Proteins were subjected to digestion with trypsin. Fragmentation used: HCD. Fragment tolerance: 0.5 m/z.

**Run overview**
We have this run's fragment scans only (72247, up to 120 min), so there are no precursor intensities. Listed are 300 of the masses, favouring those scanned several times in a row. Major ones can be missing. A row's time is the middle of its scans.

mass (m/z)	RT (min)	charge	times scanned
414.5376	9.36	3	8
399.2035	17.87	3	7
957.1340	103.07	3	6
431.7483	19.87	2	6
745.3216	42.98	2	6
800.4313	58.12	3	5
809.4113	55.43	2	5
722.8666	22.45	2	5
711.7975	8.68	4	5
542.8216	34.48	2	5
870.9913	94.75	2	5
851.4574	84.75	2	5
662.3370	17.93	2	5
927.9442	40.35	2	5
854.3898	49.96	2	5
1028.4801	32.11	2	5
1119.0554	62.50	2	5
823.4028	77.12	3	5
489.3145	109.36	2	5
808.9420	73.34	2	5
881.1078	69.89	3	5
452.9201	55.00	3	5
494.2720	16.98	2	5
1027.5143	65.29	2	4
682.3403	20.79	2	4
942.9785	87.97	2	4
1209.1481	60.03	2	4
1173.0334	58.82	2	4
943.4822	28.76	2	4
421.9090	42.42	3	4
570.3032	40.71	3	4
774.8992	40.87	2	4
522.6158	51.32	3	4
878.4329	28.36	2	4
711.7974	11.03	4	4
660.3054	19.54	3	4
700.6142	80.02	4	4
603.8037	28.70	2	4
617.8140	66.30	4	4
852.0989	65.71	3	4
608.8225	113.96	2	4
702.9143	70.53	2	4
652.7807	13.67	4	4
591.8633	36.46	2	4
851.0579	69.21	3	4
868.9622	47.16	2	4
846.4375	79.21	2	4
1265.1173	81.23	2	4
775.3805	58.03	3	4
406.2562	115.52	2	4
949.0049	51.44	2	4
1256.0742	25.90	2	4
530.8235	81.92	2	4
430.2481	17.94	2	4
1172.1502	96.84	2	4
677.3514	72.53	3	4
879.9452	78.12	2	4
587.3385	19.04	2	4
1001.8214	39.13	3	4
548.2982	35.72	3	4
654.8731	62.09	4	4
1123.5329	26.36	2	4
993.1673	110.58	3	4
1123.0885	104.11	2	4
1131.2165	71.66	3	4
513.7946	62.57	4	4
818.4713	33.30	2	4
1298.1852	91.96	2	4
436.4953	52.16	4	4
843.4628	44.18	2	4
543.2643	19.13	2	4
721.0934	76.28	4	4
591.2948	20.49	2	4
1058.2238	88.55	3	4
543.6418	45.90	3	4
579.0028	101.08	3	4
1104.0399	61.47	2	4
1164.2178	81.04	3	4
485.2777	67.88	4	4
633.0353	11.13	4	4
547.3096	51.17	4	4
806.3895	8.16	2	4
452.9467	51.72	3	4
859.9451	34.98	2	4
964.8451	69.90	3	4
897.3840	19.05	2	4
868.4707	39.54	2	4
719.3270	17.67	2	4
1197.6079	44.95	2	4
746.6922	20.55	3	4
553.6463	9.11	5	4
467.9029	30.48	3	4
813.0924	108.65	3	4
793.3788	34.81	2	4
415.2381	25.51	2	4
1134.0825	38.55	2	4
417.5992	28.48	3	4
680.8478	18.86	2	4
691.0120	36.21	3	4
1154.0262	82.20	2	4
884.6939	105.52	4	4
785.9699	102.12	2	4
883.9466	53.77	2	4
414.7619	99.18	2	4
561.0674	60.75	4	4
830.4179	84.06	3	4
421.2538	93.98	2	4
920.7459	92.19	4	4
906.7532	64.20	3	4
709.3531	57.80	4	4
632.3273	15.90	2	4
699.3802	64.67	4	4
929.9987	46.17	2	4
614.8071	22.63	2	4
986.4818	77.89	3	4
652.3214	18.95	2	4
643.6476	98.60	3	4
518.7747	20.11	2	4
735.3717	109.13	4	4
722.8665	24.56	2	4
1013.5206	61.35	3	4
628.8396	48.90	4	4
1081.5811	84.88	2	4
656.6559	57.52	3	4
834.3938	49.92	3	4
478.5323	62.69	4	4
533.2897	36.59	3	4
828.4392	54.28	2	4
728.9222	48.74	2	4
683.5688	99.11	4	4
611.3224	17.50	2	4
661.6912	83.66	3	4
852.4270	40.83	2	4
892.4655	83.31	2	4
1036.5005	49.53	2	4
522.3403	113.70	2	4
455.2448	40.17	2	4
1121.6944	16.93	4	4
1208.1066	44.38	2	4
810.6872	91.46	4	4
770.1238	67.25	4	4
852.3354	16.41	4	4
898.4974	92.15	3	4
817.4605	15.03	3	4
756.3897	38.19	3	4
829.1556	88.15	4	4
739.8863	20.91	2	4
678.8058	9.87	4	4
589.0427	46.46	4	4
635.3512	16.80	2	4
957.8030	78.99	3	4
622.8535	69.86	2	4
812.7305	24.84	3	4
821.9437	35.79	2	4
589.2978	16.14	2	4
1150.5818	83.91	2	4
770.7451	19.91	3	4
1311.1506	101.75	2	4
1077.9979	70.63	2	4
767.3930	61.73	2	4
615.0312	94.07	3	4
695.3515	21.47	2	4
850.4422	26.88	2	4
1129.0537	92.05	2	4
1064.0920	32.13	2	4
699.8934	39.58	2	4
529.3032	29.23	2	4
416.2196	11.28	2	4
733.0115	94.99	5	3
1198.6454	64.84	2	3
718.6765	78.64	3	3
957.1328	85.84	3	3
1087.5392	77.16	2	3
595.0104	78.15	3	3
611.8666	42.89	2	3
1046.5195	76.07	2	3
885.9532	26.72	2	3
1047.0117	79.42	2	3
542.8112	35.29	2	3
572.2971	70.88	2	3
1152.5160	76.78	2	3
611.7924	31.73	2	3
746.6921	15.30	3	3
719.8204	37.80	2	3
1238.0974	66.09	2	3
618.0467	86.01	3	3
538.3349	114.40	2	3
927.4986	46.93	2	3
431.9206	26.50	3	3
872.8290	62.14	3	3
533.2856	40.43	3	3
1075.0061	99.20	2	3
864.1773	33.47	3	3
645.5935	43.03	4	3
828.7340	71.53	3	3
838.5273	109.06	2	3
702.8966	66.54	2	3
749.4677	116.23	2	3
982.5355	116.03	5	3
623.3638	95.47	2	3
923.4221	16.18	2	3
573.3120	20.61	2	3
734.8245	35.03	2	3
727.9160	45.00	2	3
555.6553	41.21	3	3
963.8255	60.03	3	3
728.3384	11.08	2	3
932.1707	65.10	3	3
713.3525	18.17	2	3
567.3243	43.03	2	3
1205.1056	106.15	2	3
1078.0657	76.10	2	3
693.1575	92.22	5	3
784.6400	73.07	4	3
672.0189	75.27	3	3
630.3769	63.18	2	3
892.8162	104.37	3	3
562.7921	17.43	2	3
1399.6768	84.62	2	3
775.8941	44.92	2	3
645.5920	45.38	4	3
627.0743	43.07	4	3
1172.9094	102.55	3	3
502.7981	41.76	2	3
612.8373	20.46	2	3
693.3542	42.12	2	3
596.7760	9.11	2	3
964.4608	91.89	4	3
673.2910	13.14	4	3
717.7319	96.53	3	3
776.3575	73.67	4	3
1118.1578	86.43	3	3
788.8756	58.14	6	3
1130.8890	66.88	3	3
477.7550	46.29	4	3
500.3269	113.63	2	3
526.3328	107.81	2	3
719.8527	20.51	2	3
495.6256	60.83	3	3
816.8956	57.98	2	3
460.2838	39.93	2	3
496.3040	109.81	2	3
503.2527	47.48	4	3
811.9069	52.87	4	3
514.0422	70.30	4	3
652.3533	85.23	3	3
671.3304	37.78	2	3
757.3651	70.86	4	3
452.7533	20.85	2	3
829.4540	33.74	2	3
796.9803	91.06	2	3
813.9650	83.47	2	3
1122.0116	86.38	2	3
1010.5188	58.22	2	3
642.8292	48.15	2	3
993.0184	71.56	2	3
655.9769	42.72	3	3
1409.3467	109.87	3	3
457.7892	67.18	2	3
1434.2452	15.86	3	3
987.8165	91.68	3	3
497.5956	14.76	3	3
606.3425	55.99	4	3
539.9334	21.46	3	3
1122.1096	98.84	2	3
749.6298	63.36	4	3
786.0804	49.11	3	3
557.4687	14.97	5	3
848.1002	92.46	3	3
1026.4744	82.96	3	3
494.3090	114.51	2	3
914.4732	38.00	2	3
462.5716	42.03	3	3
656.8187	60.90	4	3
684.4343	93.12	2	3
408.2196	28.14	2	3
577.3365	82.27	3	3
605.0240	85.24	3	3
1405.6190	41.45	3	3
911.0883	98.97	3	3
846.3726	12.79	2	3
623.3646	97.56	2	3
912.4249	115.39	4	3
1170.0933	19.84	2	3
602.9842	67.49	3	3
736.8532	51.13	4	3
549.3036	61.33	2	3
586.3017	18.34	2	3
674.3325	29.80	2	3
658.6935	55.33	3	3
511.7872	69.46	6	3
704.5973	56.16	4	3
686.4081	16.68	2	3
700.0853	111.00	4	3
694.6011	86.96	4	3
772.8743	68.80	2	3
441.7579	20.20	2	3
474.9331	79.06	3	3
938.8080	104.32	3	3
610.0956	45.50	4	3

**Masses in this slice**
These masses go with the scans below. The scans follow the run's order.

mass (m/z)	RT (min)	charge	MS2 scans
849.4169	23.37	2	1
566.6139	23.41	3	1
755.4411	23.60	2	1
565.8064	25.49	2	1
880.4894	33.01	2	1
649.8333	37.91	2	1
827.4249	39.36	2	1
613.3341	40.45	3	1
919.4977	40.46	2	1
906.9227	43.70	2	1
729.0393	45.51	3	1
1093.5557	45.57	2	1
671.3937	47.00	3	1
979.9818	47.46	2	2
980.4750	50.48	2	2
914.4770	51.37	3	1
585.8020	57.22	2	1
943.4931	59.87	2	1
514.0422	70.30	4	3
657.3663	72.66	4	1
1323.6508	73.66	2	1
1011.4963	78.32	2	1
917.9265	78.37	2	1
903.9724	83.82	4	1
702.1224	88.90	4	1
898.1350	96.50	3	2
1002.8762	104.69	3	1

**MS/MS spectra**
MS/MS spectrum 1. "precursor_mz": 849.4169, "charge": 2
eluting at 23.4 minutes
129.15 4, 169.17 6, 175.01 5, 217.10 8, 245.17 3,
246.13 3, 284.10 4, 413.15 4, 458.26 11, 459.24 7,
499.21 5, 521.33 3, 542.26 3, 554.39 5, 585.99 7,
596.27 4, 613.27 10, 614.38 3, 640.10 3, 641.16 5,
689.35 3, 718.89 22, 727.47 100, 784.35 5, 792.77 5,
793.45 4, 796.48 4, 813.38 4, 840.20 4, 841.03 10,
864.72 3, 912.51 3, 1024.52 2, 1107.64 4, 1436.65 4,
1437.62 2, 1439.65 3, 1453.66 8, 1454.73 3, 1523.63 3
Fragment ions: y1 +R at 175.01, y2 +A at 246.13, y4 +PR at 499.21, y5 +N at 613.27, y7 +AE at 813.38, y8 +V at 912.51, y9++ +E at 521.33, y13 at 1453.66, y13++ at 727.47, y14++ +M at 792.77, b2 +LM at 245.17, b14 at 1523.63, y5-NH3 at 596.27, y7-NH3 at 796.48, y9-NH3 at 1024.52, y13-NH3 at 1436.65, a2 at 217.10, y5 isotope at 614.38, y13-NH3 isotope at 1437.62, y13 isotope at 1454.73
Match: LMPGEEEVAENPRAR
P(correct): 0.99

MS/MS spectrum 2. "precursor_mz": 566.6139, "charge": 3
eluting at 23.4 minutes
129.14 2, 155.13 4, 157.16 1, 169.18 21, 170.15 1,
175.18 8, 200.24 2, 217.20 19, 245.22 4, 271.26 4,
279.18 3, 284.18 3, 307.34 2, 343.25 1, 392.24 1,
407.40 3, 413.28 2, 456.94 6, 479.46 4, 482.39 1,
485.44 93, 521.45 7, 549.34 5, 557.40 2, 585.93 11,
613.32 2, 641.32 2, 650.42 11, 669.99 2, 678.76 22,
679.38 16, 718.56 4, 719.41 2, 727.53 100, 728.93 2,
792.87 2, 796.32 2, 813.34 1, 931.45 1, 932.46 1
Same neutral mass as scan 1, in a different charge state and at about the same time. The peaks in common include that scan's b2, y1, y5, y9++ and y13++.
Fragment ions: y1 +R at 175.18, y5 at 613.32, y5++ at 307.34, y7++ +AE at 407.40, y8++ +V at 456.94, y9++ +E at 521.45, y10++ +E at 585.93, y11++ +E at 650.42, y12++ +G at 678.76, y13++ +P at 727.53, y13+++ at 485.44, b2 +LM at 245.22, y11-H2O++ at 641.32, a2 at 217.20
Match: LMPGEEEVAENPRAR
P(correct): 0.99

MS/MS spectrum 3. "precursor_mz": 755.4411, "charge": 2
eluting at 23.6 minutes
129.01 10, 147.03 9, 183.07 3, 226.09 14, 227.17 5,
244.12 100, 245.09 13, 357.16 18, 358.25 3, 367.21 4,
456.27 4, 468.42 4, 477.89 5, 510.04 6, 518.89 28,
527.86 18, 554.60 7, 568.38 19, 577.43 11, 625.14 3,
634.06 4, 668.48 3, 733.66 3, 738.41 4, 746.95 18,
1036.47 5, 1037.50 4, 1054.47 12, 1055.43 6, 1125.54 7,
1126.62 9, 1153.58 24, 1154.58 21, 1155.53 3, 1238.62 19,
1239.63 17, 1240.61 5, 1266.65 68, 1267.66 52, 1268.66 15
Fragment ions: y1 +K at 147.03, y2 +P at 244.12, y3 +L at 357.16, y4 +V at 456.27, b3 +PLR at 367.21, b6 +TTV at 668.48, b10 at 1054.47, b10++ at 527.86, b11 +V at 1153.58, b11++ at 577.43, b12 +L at 1266.65, y1-H2O at 129.01, y2-H2O at 226.09, y11-NH3 at 1126.62, b10-H2O at 1036.47, b10-H2O++ at 518.89, b11-H2O++ at 568.38, a2 at 183.07, a12 at 1238.62, y3 isotope at 358.25, b10 isotope at 1055.43, b11 isotope at 1154.58, b12 isotope at 1267.66
Match: PLRTTVNNGTVLPK
P(correct): 0.99

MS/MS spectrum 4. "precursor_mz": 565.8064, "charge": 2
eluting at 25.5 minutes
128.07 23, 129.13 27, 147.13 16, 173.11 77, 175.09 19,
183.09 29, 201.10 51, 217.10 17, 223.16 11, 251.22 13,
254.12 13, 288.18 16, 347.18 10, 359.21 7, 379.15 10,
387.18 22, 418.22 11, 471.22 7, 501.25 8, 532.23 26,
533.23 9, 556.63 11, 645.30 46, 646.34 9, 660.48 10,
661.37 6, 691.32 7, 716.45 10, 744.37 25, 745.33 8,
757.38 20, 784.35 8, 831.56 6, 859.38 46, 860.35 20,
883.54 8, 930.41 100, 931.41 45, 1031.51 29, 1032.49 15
Fragment ions: y1 +K at 147.13, y3 +AE at 347.18, y4 +A at 418.22, y5 +N at 532.23, y6 +I at 645.30, y7 +V at 744.37, y8 +D at 859.38, y9 +A at 930.41, y10 +T at 1031.51, b2 +VT at 201.10, b4 +AD at 387.18, b8 at 784.35, y1-H2O at 129.13, b2-H2O at 183.09, b3-H2O at 254.12, a2 at 173.11, a4 at 359.21, parent-H2O++ at 556.63, y5 isotope at 533.23, y6 isotope at 646.34, y7 isotope at 745.33, y8 isotope at 860.35, y9 isotope at 931.41, y10 isotope at 1032.49
Match: VTADVINAAEK
P(correct): 0.99

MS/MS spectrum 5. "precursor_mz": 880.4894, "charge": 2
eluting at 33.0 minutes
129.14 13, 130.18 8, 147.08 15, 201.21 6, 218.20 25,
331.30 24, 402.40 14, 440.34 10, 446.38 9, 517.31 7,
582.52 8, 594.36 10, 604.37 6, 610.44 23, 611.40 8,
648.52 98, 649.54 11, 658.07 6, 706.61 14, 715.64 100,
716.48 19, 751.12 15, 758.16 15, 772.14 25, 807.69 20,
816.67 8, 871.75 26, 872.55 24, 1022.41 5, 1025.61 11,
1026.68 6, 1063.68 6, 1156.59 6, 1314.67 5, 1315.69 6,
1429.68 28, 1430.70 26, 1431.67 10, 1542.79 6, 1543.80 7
Fragment ions: y1 +K at 147.08, y2 +A at 218.20, y3 +I at 331.30, y4 +D at 446.38, y5 +A at 517.31, y6 +S at 604.37, y10 at 1022.41, b4 at 440.34, b6 +GI at 610.44, b10 at 1025.61, b11 +M at 1156.59, b13 +SA at 1314.67, b13++ at 658.07, b14 +D at 1429.68, b14++ at 715.64, b15 +I at 1542.79, b15++ at 772.14, b16++ +A at 807.69, y2-NH3 at 201.21, a6 at 582.52, a1 or y1-H2O at 129.14, parent-H2O++ at 871.75, b6 isotope at 611.40, b10 isotope at 1026.68, b14 isotope at 1430.70
Match: RGLLGIKGTEMSADIAK
P(correct): 0.99

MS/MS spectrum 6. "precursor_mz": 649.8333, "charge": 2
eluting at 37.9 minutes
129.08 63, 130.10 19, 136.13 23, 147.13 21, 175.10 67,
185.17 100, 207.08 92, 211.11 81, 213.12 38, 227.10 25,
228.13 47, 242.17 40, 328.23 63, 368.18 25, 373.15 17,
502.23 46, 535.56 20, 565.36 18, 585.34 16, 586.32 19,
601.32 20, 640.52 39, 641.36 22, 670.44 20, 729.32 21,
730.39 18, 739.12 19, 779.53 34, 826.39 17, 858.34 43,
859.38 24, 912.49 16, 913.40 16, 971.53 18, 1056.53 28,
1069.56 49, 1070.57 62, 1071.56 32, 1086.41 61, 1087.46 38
Fragment ions: y2 +HA at 227.10, y5 +SST at 502.23, y6 +V at 601.32, y7 +Q at 729.32, y8 +E at 858.34, y10 +DI at 1086.41, b2 +LV at 213.12, a2 at 185.17, y3 or b3 at 328.23, b9 or y9 at 971.53, parent-H2O++ at 640.52, y8 isotope at 859.38, y10 isotope at 1087.46
Match: LVDIEQVSSTHA
P(correct): 0.99

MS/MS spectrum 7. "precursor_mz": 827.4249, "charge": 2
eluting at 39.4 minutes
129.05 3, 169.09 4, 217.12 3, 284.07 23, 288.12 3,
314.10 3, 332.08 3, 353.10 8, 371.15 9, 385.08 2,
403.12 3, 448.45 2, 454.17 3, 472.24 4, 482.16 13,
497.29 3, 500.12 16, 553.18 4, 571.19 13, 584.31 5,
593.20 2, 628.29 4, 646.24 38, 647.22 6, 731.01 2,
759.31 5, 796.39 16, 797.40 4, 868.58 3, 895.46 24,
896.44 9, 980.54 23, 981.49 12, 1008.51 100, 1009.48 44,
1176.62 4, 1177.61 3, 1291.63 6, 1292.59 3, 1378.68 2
Fragment ions: y7 at 646.24, y8 +I at 759.31, b4 at 497.29, b5 +S at 584.31, b7 +PD at 796.39, b8 +V at 895.46, b9 +I at 1008.51, b11 +PA at 1176.62, b12 +D at 1291.63, b13 +S at 1378.68, y7-H2O at 628.29, a9 at 980.54, y7 isotope at 647.22, b7 isotope at 797.40, b8 isotope at 896.44, b9 isotope at 1009.48, b11 isotope at 1177.61, b12 isotope at 1292.59
Match: RIVQSPDVIPADSEAG
P(correct): 0.99

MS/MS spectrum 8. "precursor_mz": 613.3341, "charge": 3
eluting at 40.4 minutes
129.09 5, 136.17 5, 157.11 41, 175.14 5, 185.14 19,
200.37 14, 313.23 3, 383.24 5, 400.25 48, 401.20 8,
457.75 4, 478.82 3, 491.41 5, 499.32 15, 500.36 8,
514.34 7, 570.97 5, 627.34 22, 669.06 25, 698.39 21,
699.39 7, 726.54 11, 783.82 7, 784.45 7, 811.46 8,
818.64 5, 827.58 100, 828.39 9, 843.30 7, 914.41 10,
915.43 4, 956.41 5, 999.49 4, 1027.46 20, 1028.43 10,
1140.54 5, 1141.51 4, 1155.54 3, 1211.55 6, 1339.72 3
Fragment ions: y1 +R at 175.14, y4 +PAG at 400.25, y5 +V at 499.32, y6 +Q at 627.34, y7 +A at 698.39, y8 +L at 811.46, y10++ +GI at 491.41, y13++ +QRA at 669.06, y14++ +D at 726.54, y15++ +D at 783.82, y16++ +S at 827.58, b2 +AL at 185.14, b9 at 914.41, b9++ at 457.75, b10 +I at 1027.46, b10++ at 514.34, b11 +L at 1140.54, b11++ at 570.97, b12 +A at 1211.55, b13 +Q at 1339.72, y4-NH3 at 383.24, y16-H2O++ at 818.64, a2 or y1-H2O at 157.11, y4 isotope at 401.20, y7 isotope at 699.39, b9 isotope at 915.43, b10 isotope at 1028.43, b11 isotope at 1141.51
Match: ALSDDQRAGILAQVPAGR
P(correct): 0.99

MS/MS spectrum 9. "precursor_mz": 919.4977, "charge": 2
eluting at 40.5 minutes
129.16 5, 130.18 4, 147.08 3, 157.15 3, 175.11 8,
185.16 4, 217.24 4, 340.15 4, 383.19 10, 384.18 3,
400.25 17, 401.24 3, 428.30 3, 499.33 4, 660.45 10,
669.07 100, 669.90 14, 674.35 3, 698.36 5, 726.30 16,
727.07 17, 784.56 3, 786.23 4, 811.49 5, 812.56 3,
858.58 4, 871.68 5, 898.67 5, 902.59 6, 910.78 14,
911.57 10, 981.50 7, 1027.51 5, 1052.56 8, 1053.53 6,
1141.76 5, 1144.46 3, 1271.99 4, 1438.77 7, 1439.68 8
Same neutral mass as scan 8, in a different charge state and at about the same time. Recurring here: scan 8's b10, y1, y4, y5, y7, y8, y13++ and y14++.
Fragment ions: y1 +R at 175.11, y4 +PAG at 400.25, y5 +V at 499.33, y7 +AQ at 698.36, y8 +L at 811.49, y10 +GI at 981.50, y11 +A at 1052.56, y13++ +QR at 669.07, y14++ +D at 726.30, b2 +AL at 185.16, b7 at 786.23, b10 +AGI at 1027.51, b14 at 1438.77, y4-NH3 at 383.19, parent-H2O++ at 910.78, y4-NH3 isotope at 384.18, y4 isotope at 401.24, y8 isotope at 812.56, y11 isotope at 1053.53, b14 isotope at 1439.68
Match: ALSDDQRAGILAQVPAGR
P(correct): 0.99

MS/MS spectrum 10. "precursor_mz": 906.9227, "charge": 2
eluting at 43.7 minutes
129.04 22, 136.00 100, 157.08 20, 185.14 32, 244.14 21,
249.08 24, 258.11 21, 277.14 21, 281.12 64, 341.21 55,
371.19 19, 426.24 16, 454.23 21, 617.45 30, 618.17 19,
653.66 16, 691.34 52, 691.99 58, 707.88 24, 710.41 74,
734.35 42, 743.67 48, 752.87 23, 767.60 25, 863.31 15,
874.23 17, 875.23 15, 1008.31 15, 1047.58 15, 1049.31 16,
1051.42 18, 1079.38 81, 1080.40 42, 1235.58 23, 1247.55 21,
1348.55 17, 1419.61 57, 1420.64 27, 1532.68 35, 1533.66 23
Fragment ions: y2 +YV at 281.12, y7 at 734.35, b2 +LA at 185.14, b4 +GE at 371.19, b11 at 1008.31, b12 +A at 1079.38, b14 +PA at 1247.55, b16 +GD at 1419.61, b16++ at 710.41, b17 +L at 1532.68, a2 at 157.08, a12 at 1051.42, imm Y at 136.00, b12 isotope at 1080.40, b16 isotope at 1420.64, b17 isotope at 1533.66
Match: LAGEGEAGEHGAPAGDLYV
P(correct): 0.90

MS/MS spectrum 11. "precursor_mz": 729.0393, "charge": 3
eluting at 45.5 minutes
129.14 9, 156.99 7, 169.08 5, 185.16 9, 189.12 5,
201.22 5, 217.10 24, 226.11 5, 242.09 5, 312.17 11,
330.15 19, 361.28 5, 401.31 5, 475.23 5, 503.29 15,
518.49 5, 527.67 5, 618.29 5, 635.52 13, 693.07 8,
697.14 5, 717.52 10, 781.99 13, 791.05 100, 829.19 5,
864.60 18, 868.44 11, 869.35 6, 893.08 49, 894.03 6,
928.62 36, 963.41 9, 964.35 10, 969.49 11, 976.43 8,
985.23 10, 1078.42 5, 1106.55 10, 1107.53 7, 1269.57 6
Fragment ions: y4 at 503.29, y5 +D at 618.29, y7 +HL at 868.44, y8 +T at 969.49, y9 +H at 1106.55, y10 +Y at 1269.57, y10++ at 635.52, y11++ +D at 693.07, y13++ +PV at 791.05, y13+++ at 527.67, y14++ +F at 864.60, y15++ +G at 893.08, y16++ +A at 928.62, y17++ +L at 985.23, b2 +TD at 217.10, b3 +L at 330.15, b4++ +A at 201.22, y1-H2O at 129.14, y13-H2O++ at 781.99, b3-H2O at 312.17, a2 at 189.12, y7 isotope at 869.35, y9 isotope at 1107.53
Match: TDLAGFPVDYHTHLDSLRK
P(correct): 0.99

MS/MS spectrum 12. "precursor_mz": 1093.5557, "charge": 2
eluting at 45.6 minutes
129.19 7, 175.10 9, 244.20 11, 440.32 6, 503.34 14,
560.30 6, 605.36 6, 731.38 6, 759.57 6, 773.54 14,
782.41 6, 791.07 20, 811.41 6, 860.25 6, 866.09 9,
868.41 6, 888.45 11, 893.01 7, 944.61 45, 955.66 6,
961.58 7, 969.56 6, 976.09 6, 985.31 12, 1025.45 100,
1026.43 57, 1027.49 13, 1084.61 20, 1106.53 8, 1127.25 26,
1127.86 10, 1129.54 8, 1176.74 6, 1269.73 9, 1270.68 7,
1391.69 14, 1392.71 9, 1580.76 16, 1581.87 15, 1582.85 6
Fragment ions: y4 at 503.34, y6 +LD at 731.38, y7 +H at 868.41, y8 +T at 969.56, y9 +H at 1106.53, y10 +Y at 1269.73, y13 +PVD at 1580.76, y13++ at 791.07, y15++ +GF at 893.01, y17++ +LA at 985.31, b6 at 605.36, y1-H2O at 129.19, y17-H2O++ at 976.09, b5-H2O at 440.32, a8 at 773.54, a9 at 888.45, y10 isotope at 1270.68, y13 isotope at 1581.87
Match: TDLAGFPVDYHTHLDSLRK with an M+1 precursor
P(correct): 0.99

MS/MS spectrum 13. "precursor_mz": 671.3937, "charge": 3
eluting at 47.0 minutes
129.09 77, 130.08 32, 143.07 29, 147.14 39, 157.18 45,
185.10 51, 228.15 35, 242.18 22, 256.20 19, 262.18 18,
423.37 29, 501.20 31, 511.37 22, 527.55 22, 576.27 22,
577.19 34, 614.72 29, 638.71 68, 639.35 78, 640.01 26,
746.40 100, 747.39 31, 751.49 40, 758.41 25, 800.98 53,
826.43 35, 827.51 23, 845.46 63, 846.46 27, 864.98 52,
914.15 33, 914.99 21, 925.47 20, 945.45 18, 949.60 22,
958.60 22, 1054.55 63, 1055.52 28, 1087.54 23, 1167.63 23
Fragment ions: y1 +K at 147.14, y5 at 576.27, y7 +GI at 746.40, y8 +V at 845.46, y8++ at 423.37, y9 +I at 958.60, y10 +E at 1087.54, y14++ at 751.49, y14+++ at 501.20, y15++ +V at 800.98, y16++ +K at 864.98, y16+++ at 577.19, y17+++ +I at 614.72, b5 at 511.37, b8 +GEE at 826.43, b9 +V at 925.47, b10 +E at 1054.55, b11 +I at 1167.63, y1-H2O at 129.09, a2 at 143.07, a3 or b5++ at 256.20, y7 isotope at 747.39, y8 isotope at 846.46, b10 isotope at 1055.52
Match: GIIKVGEEVEIVGIKETAK
P(correct): 0.99

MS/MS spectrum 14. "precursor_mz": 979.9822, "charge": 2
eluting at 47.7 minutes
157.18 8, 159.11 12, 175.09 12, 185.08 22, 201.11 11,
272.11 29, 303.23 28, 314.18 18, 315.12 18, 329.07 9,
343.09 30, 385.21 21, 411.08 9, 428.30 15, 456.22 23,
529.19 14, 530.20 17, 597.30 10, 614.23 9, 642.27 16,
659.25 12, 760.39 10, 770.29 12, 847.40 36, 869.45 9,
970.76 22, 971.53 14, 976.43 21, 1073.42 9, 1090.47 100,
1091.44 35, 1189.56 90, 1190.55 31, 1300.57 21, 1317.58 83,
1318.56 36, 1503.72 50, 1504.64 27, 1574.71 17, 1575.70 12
Fragment ions: y1 +R at 175.09, y3 +GA at 303.23, y5 +NI at 530.20, y7 +TE at 760.39, y8 +S at 847.40, y9 +E at 976.43, y10 +N at 1090.47, y11 +V at 1189.56, y12 +Q at 1317.58, y13 +W at 1503.72, y14 +A at 1574.71, b2 +IA at 185.08, b3 +E at 314.18, b4 +A at 385.21, b5 +A at 456.22, b6 +W at 642.27, b7 +Q at 770.29, b8 +V at 869.45, b12 at 1300.57, y10-NH3 at 1073.42, a2 at 157.18, a5 at 428.30, a6 at 614.23, y6 or y12++ at 659.25, parent-H2O++ at 970.76, imm W at 159.11, y10 isotope at 1091.44, y11 isotope at 1190.55, y12 isotope at 1318.56, y13 isotope at 1504.64, y14 isotope at 1575.70
Match: IAEAAWQVNESTENIGAR
P(correct): 0.99

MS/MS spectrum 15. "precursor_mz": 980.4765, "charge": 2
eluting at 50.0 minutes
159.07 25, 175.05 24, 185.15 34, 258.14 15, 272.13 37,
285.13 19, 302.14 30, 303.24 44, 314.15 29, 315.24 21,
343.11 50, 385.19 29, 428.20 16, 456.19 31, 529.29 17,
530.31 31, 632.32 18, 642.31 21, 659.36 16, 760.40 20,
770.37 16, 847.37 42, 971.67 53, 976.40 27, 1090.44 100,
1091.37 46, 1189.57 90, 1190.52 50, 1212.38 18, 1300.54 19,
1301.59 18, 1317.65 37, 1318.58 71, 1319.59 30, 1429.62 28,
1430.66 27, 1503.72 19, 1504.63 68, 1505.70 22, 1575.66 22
Relative to scan 14, the neutral mass is about 0.99 Da heavier. Shared peaks include scan 14's b6, b7, y1, y3, y5, y7, y8 and y9.
Fragment ions: y1 +R at 175.05, y3 +GA at 303.24, y5 +NI at 530.31, y6 +E at 659.36, y7 +T at 760.40, y8 +S at 847.37, y9 +E at 976.40, y11 +VN[Deamidated] at 1190.52, y12 +Q at 1318.58, y13 +W at 1504.63, y14 +A at 1575.66, b2 +IA at 185.15, b3 +E at 314.15, b4 +A at 385.19, b5 +A at 456.19, b6 +W at 642.31, b7 +Q at 770.37, y3-H2O at 285.13, y12-H2O at 1300.54, a5 at 428.20, parent-H2O++ at 971.67, imm W at 159.07, y12 isotope at 1319.59, y13 isotope at 1505.70
Match: IAEAAWQVN[Deamidated]ESTENIGAR
P(correct): 0.90
Other candidates: IAEAAWQ[Deamidated]VNESTENIGAR (confidence 0.05)

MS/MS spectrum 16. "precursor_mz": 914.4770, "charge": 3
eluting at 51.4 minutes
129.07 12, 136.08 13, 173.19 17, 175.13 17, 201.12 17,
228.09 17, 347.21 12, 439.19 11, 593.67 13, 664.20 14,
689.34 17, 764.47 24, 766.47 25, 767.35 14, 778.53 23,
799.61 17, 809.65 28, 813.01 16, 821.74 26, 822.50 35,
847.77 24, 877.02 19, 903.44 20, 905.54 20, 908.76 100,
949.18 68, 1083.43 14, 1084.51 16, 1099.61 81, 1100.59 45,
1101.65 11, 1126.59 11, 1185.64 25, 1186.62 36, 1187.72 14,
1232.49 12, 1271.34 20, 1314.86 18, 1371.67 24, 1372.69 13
Fragment ions: y1 +R at 175.13, y6 at 689.34, y8 +VD at 903.44, y10 +PV at 1099.61, y11 +S at 1186.62, y22+++ at 809.65, y23++ +N[Deamidated] at 1271.34, y23+++ at 847.77, y24++ +S at 1314.86, y24+++ at 877.02, b2 +IS at 201.12, b14++ at 778.53, b15++ +S at 821.74, b15-H2O++ at 813.01, a2 at 173.19, parent-H2O+++ at 908.76, y10 isotope at 1100.59, y11 isotope at 1187.72
Match: ISN[Deamidated]GEGVERVFQTHSPVVDSISVKR
P(correct): 0.30
Other candidates: ISNGEGVERVFQ[Deamidated]THSPVVDSISVKR (confidence 0.10)

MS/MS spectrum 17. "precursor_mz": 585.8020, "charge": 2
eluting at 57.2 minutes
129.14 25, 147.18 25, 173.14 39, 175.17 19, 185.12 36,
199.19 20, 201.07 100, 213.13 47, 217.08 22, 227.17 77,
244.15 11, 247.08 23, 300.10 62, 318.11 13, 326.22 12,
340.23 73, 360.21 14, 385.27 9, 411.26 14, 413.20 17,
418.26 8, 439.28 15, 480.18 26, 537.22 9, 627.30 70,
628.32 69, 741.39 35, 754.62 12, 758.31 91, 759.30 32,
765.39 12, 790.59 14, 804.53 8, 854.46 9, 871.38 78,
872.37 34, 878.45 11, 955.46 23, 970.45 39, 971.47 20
Fragment ions: y1 +R at 175.17, y4 +YAA at 480.18, y5 +F at 627.30, y6 +M at 758.31, y7 +L at 871.38, y8 +V at 970.45, b2 +AE at 201.07, b3 +V at 300.10, b4 +L at 413.20, b7 +MFY at 854.46, a2 at 173.14, a4 at 385.27, y6 isotope at 759.30, y7 isotope at 872.37, y8 isotope at 971.47
Match: AEVLMFYAAR
P(correct): 0.99

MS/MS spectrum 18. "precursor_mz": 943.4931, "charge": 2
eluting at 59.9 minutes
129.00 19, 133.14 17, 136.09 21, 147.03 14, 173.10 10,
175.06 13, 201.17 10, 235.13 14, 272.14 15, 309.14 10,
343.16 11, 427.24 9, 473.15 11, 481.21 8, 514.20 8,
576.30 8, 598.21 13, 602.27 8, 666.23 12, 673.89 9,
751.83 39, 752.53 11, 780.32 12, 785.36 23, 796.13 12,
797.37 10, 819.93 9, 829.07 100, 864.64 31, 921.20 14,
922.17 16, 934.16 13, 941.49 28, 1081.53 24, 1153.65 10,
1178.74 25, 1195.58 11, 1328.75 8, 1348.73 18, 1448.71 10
Fragment ions: y1 +R at 175.06, y2 +P at 272.14, y3 +A at 343.16, y10 at 1081.53, y13 +PGL at 1348.73, y15++ +PG at 751.83, y17++ +PG at 829.07, y18++ +A at 864.64, b6 at 481.21, y17-H2O++ at 819.93, b4-H2O at 309.14, y7 or y16++ at 780.32
Match: SAAPGPGPGLGDENPLLAPR
P(correct): 0.99

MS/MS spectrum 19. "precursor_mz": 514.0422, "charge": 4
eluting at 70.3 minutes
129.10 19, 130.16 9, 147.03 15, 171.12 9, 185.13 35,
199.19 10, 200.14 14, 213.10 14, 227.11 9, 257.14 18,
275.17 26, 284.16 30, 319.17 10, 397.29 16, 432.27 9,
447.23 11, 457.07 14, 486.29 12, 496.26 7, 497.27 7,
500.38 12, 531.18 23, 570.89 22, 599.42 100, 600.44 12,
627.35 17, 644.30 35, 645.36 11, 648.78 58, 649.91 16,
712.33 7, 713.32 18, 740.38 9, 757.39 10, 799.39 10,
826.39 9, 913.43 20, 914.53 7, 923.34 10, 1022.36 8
Fragment ions: -
Match: none found

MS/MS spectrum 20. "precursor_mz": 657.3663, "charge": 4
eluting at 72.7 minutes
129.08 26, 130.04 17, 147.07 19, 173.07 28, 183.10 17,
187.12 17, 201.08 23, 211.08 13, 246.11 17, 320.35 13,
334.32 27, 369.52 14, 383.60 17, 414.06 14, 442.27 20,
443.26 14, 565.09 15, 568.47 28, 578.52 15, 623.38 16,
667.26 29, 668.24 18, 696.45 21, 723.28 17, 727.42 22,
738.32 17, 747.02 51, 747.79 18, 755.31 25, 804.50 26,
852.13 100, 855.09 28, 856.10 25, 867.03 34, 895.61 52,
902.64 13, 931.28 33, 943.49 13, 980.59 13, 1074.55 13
Fragment ions: y1 +K at 147.07, y2 +V at 246.11, y8 at 943.49, y12++ at 696.45, y13++ +T at 747.02, y15++ +PL at 852.13, y16++ +S at 895.61, y17++ +A at 931.28, y18++ +V at 980.59, b2 +AE at 201.08, b4 +KL at 442.27, b6 +PQ at 667.26, b6++ at 334.32, b7++ +V at 383.60, b14++ at 727.42, y1-H2O at 129.08, b2-H2O at 183.10, a2 or y3++ at 173.07
Match: AEKLPQVASPLTFATEEEIRAVVK
P(correct): 0.99

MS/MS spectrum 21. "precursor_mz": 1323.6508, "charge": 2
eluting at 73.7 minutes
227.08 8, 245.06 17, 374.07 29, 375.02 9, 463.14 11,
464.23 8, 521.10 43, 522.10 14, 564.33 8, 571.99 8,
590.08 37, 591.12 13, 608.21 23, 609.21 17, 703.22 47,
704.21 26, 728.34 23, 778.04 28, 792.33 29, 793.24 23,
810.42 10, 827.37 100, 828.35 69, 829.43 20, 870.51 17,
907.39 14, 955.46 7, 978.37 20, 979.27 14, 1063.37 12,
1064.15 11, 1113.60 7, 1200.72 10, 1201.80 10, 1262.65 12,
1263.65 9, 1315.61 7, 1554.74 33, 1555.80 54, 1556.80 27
Fragment ions: y4 at 463.14, y8 at 827.37, y9 +K at 955.46, y11 +SA at 1113.60, y12 +S at 1200.72, y15 +PEQ at 1554.74, y15++ at 778.04, b3 +[Carbamyl]-SDE at 375.02, b4 +F at 522.10, b7 +SLA at 793.24, y8-NH3 at 810.42, parent-NH3++ at 1315.61, y8 isotope at 828.35
Match: [Carbamyl]-SDEFSLADALPEQSSAKPPAVTNTK
P(correct): 0.40

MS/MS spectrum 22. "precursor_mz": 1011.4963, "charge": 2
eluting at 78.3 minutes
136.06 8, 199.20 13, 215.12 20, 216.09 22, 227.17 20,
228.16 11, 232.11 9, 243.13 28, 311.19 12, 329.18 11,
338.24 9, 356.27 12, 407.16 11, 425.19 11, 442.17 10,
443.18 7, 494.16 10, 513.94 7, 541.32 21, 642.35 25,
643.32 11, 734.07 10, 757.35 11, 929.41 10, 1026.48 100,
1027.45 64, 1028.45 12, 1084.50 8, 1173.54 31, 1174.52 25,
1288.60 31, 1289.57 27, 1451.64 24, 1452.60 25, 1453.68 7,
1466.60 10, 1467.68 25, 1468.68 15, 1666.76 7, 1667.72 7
Fragment ions: y2 +RG at 232.11, y5 +PIV at 541.32, y6 +T at 642.35, y7 +D at 757.35, y9 +GD at 929.41, y10 +P at 1026.48, y10++ at 513.94, y11 +F at 1173.54, y12 +D at 1288.60, y13 +Y at 1451.64, y15 +SQ at 1666.76, b2 +EL at 243.13, b3 +L at 356.27, b4 +S at 443.18, b3-H2O at 338.24, b4-H2O at 425.19, a2 or y2-NH3 at 215.12, imm Y at 136.06, y6 isotope at 643.32, y10 isotope at 1027.45, y11 isotope at 1174.52, y12 isotope at 1289.57, y13 isotope at 1452.60, y15 isotope at 1667.72
Match: ELLSQYDFPGDDTPIVRG
P(correct): 0.99

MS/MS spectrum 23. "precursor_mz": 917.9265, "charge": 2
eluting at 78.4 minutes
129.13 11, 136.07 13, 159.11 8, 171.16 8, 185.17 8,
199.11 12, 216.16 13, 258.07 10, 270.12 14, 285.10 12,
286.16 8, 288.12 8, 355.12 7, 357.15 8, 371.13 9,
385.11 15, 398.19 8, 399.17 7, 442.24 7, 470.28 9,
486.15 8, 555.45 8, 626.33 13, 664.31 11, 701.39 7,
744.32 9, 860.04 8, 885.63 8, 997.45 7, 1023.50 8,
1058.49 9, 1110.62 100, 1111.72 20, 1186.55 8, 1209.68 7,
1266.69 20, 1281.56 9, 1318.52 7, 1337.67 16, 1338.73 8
Fragment ions: y2 +HN at 270.12, y6 at 701.39, y9 +DEL at 1058.49, y10 +Q at 1186.55, b2 +SQ at 216.16, b12 at 1318.52, b2-NH3 at 199.11, b3-H2O at 285.10, b4-H2O at 398.19
Match: SQSLTMQDELNAVFHN with an M+1 precursor
P(correct): 0.90

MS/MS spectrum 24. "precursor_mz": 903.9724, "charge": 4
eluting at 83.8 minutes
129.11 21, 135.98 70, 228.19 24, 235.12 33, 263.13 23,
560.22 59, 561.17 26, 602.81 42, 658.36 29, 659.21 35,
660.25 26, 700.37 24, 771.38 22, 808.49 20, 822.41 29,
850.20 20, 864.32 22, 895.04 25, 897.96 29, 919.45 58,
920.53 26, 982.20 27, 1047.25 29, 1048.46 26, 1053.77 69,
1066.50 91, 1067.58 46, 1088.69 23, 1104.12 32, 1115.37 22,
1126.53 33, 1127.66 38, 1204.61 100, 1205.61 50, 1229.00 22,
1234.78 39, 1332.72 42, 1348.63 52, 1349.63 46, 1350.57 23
Fragment ions: y10 at 1204.61, y10++ at 602.81, y11 +Q at 1332.72, y17++ at 982.20, y19++ +DE at 1104.12, b4++ at 235.12, b8 at 919.45, b9 +F at 1066.50, y15-H2O++ or y15-NH3++ at 864.32, imm Y at 135.98, b8 isotope at 920.53, b9 isotope at 1067.58, y10 isotope at 1205.61
Match: KLVQTYSVFPN[Deamidated]QDEMSDVVVQPYNSLLTLKR
P(correct): 0.20
Other candidates: KLVQTYSVFPNQDEMSDVVVQPYNSLLTLKR with an M+1 precursor (confidence 0.20); KLVQTYSVFPNQ[Deamidated]DEMSDVVVQPYNSLLTLKR (confidence 0.15)

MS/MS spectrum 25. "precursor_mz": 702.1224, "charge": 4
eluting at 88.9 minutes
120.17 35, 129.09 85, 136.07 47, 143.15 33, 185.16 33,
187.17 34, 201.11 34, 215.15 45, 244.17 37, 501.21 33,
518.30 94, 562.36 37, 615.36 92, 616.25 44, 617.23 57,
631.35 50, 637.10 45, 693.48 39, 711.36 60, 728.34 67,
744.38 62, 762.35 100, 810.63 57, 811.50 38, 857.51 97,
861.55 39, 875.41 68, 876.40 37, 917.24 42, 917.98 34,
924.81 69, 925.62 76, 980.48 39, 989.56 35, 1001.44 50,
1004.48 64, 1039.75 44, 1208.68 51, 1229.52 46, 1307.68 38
Fragment ions: y5 at 617.23, y7 +LM at 861.55, y10 +FEA at 1208.68, y11 +V at 1307.68, y14++ +AQI at 810.63, y16++ +NN[Deamidated] at 924.81, y18++ +TQ at 1039.75, b6 at 615.36, b7 +I at 728.34, y1-H2O at 129.09, b13++ or y18+++ at 693.48, y12++ or b7-NH3 at 711.36, imm F at 120.17, b6 isotope at 616.25
Match: KAMVQGITQNN[Deamidated]AQIVFEALMSNLRK
P(correct): 0.40
Other candidates: KAMVQGITQN[Deamidated]NAQIVFEALMSNLRK (confidence 0.35); KAMVQGITQ[Deamidated]NNAQIVFEALMSNLRK (confidence 0.10); KAMVQGITQNNAQ[Deamidated]IVFEALMSNLRK (confidence 0.05)

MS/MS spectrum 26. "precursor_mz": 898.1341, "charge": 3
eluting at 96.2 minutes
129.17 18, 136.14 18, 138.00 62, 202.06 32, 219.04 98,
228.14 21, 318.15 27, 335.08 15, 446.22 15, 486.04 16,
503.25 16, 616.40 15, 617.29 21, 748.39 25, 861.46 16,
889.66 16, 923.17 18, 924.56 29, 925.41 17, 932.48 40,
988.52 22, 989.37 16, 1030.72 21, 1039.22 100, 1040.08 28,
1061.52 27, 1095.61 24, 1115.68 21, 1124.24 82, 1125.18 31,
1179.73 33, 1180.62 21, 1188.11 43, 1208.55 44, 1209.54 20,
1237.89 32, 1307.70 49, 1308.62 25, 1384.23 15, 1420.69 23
Fragment ions: y5 at 617.29, y6 +M at 748.39, y7 +L at 861.46, y8 +A at 932.48, y9 +E at 1061.52, y10 +F at 1208.55, y11 +V at 1307.70, y12 +I at 1420.69, y16++ at 924.56, y17++ +Q at 988.52, y18++ +T at 1039.22, y19++ +I at 1095.61, y20++ +G at 1124.24, y21++ +Q at 1188.11, y22++ +V at 1237.89, b2 +AM[Oxidation] at 219.04, b3 +V at 318.15, b4 +Q at 446.22, b5 +G at 503.25, b6 +I at 616.40, y10 isotope at 1209.54, y11 isotope at 1308.62
Match: AM[Oxidation]VQGITQNNAQIVFEALMSNLRK
P(correct): 0.99

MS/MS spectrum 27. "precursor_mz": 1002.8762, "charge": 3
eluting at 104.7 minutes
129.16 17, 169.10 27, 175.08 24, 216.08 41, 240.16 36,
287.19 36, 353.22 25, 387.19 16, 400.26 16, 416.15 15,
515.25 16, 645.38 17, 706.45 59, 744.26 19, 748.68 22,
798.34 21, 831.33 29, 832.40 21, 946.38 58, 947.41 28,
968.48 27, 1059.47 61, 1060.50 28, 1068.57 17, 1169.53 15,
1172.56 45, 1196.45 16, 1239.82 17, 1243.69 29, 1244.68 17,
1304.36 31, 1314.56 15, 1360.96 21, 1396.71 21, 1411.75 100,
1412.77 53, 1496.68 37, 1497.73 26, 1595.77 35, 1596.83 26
Fragment ions: y1 +R at 175.08, y3 +VL at 387.19, y6 +EID at 744.26, y7 +S at 831.33, y7++ at 416.15, y8 +D at 946.38, y9 +I at 1059.47, y10 +L at 1172.56, y11 +A at 1243.69, y12 +A at 1314.56, y13 +P at 1411.75, y13++ at 706.45, y23++ at 1239.82, y24++ +E at 1304.36, y25++ +I at 1360.96, y26++ +A at 1396.71, b2 +SQ at 216.08, b3 +A at 287.19, b4 +I at 400.26, b9 at 968.48, b14 at 1496.68, b14++ at 748.68, b15 +V at 1595.77, b23++ at 1196.45, b8 or b15++ at 798.34, y8 isotope at 947.41, y9 isotope at 1060.50, y11 isotope at 1244.68, y13 isotope at 1412.77, b14 isotope at 1497.73, b15 isotope at 1596.83
Match: SQAIEGLVK[Acetyl]ANDIDVPAALIDSEIDVLR
P(correct): 0.35

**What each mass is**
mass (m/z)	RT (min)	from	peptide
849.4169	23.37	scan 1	LMPGEEEVAENPRAR
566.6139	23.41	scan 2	LMPGEEEVAENPRAR
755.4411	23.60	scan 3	PLRTTVNNGTVLPK
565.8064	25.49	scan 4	VTADVINAAEK
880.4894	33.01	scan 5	RGLLGIKGTEMSADIAK
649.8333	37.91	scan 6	LVDIEQVSSTHA
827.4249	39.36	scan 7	RIVQSPDVIPADSEAG
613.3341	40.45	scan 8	ALSDDQRAGILAQVPAGR
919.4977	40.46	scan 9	ALSDDQRAGILAQVPAGR
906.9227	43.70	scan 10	LAGEGEAGEHGAPAGDLYV
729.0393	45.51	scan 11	TDLAGFPVDYHTHLDSLRK
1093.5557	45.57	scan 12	TDLAGFPVDYHTHLDSLRK with an M+1 precursor
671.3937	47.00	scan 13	GIIKVGEEVEIVGIKETAK
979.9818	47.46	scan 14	IAEAAWQVNESTENIGAR
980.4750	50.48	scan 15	IAEAAWQVN[Deamidated]ESTENIGAR (site uncertain)
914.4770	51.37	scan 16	ISN[Deamidated]GEGVERVFQTHSPVVDSISVKR (only a guess)
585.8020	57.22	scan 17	AEVLMFYAAR
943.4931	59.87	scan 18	SAAPGPGPGLGDENPLLAPR
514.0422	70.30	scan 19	no label
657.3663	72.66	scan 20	AEKLPQVASPLTFATEEEIRAVVK
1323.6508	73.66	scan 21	[Carbamyl]-SDEFSLADALPEQSSAKPPAVTNTK (only a guess)
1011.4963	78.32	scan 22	ELLSQYDFPGDDTPIVRG
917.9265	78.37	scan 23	SQSLTMQDELNAVFHN with an M+1 precursor
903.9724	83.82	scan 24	KLVQTYSVFPN[Deamidated]QDEMSDVVVQPYNSLLTLKR (only a guess)
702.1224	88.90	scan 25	KAMVQGITQNN[Deamidated]AQIVFEALMSNLRK (site uncertain)
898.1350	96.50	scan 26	AM[Oxidation]VQGITQNNAQIVFEALMSNLRK
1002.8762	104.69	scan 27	SQAIEGLVK[Acetyl]ANDIDVPAALIDSEIDVLR (only a guess)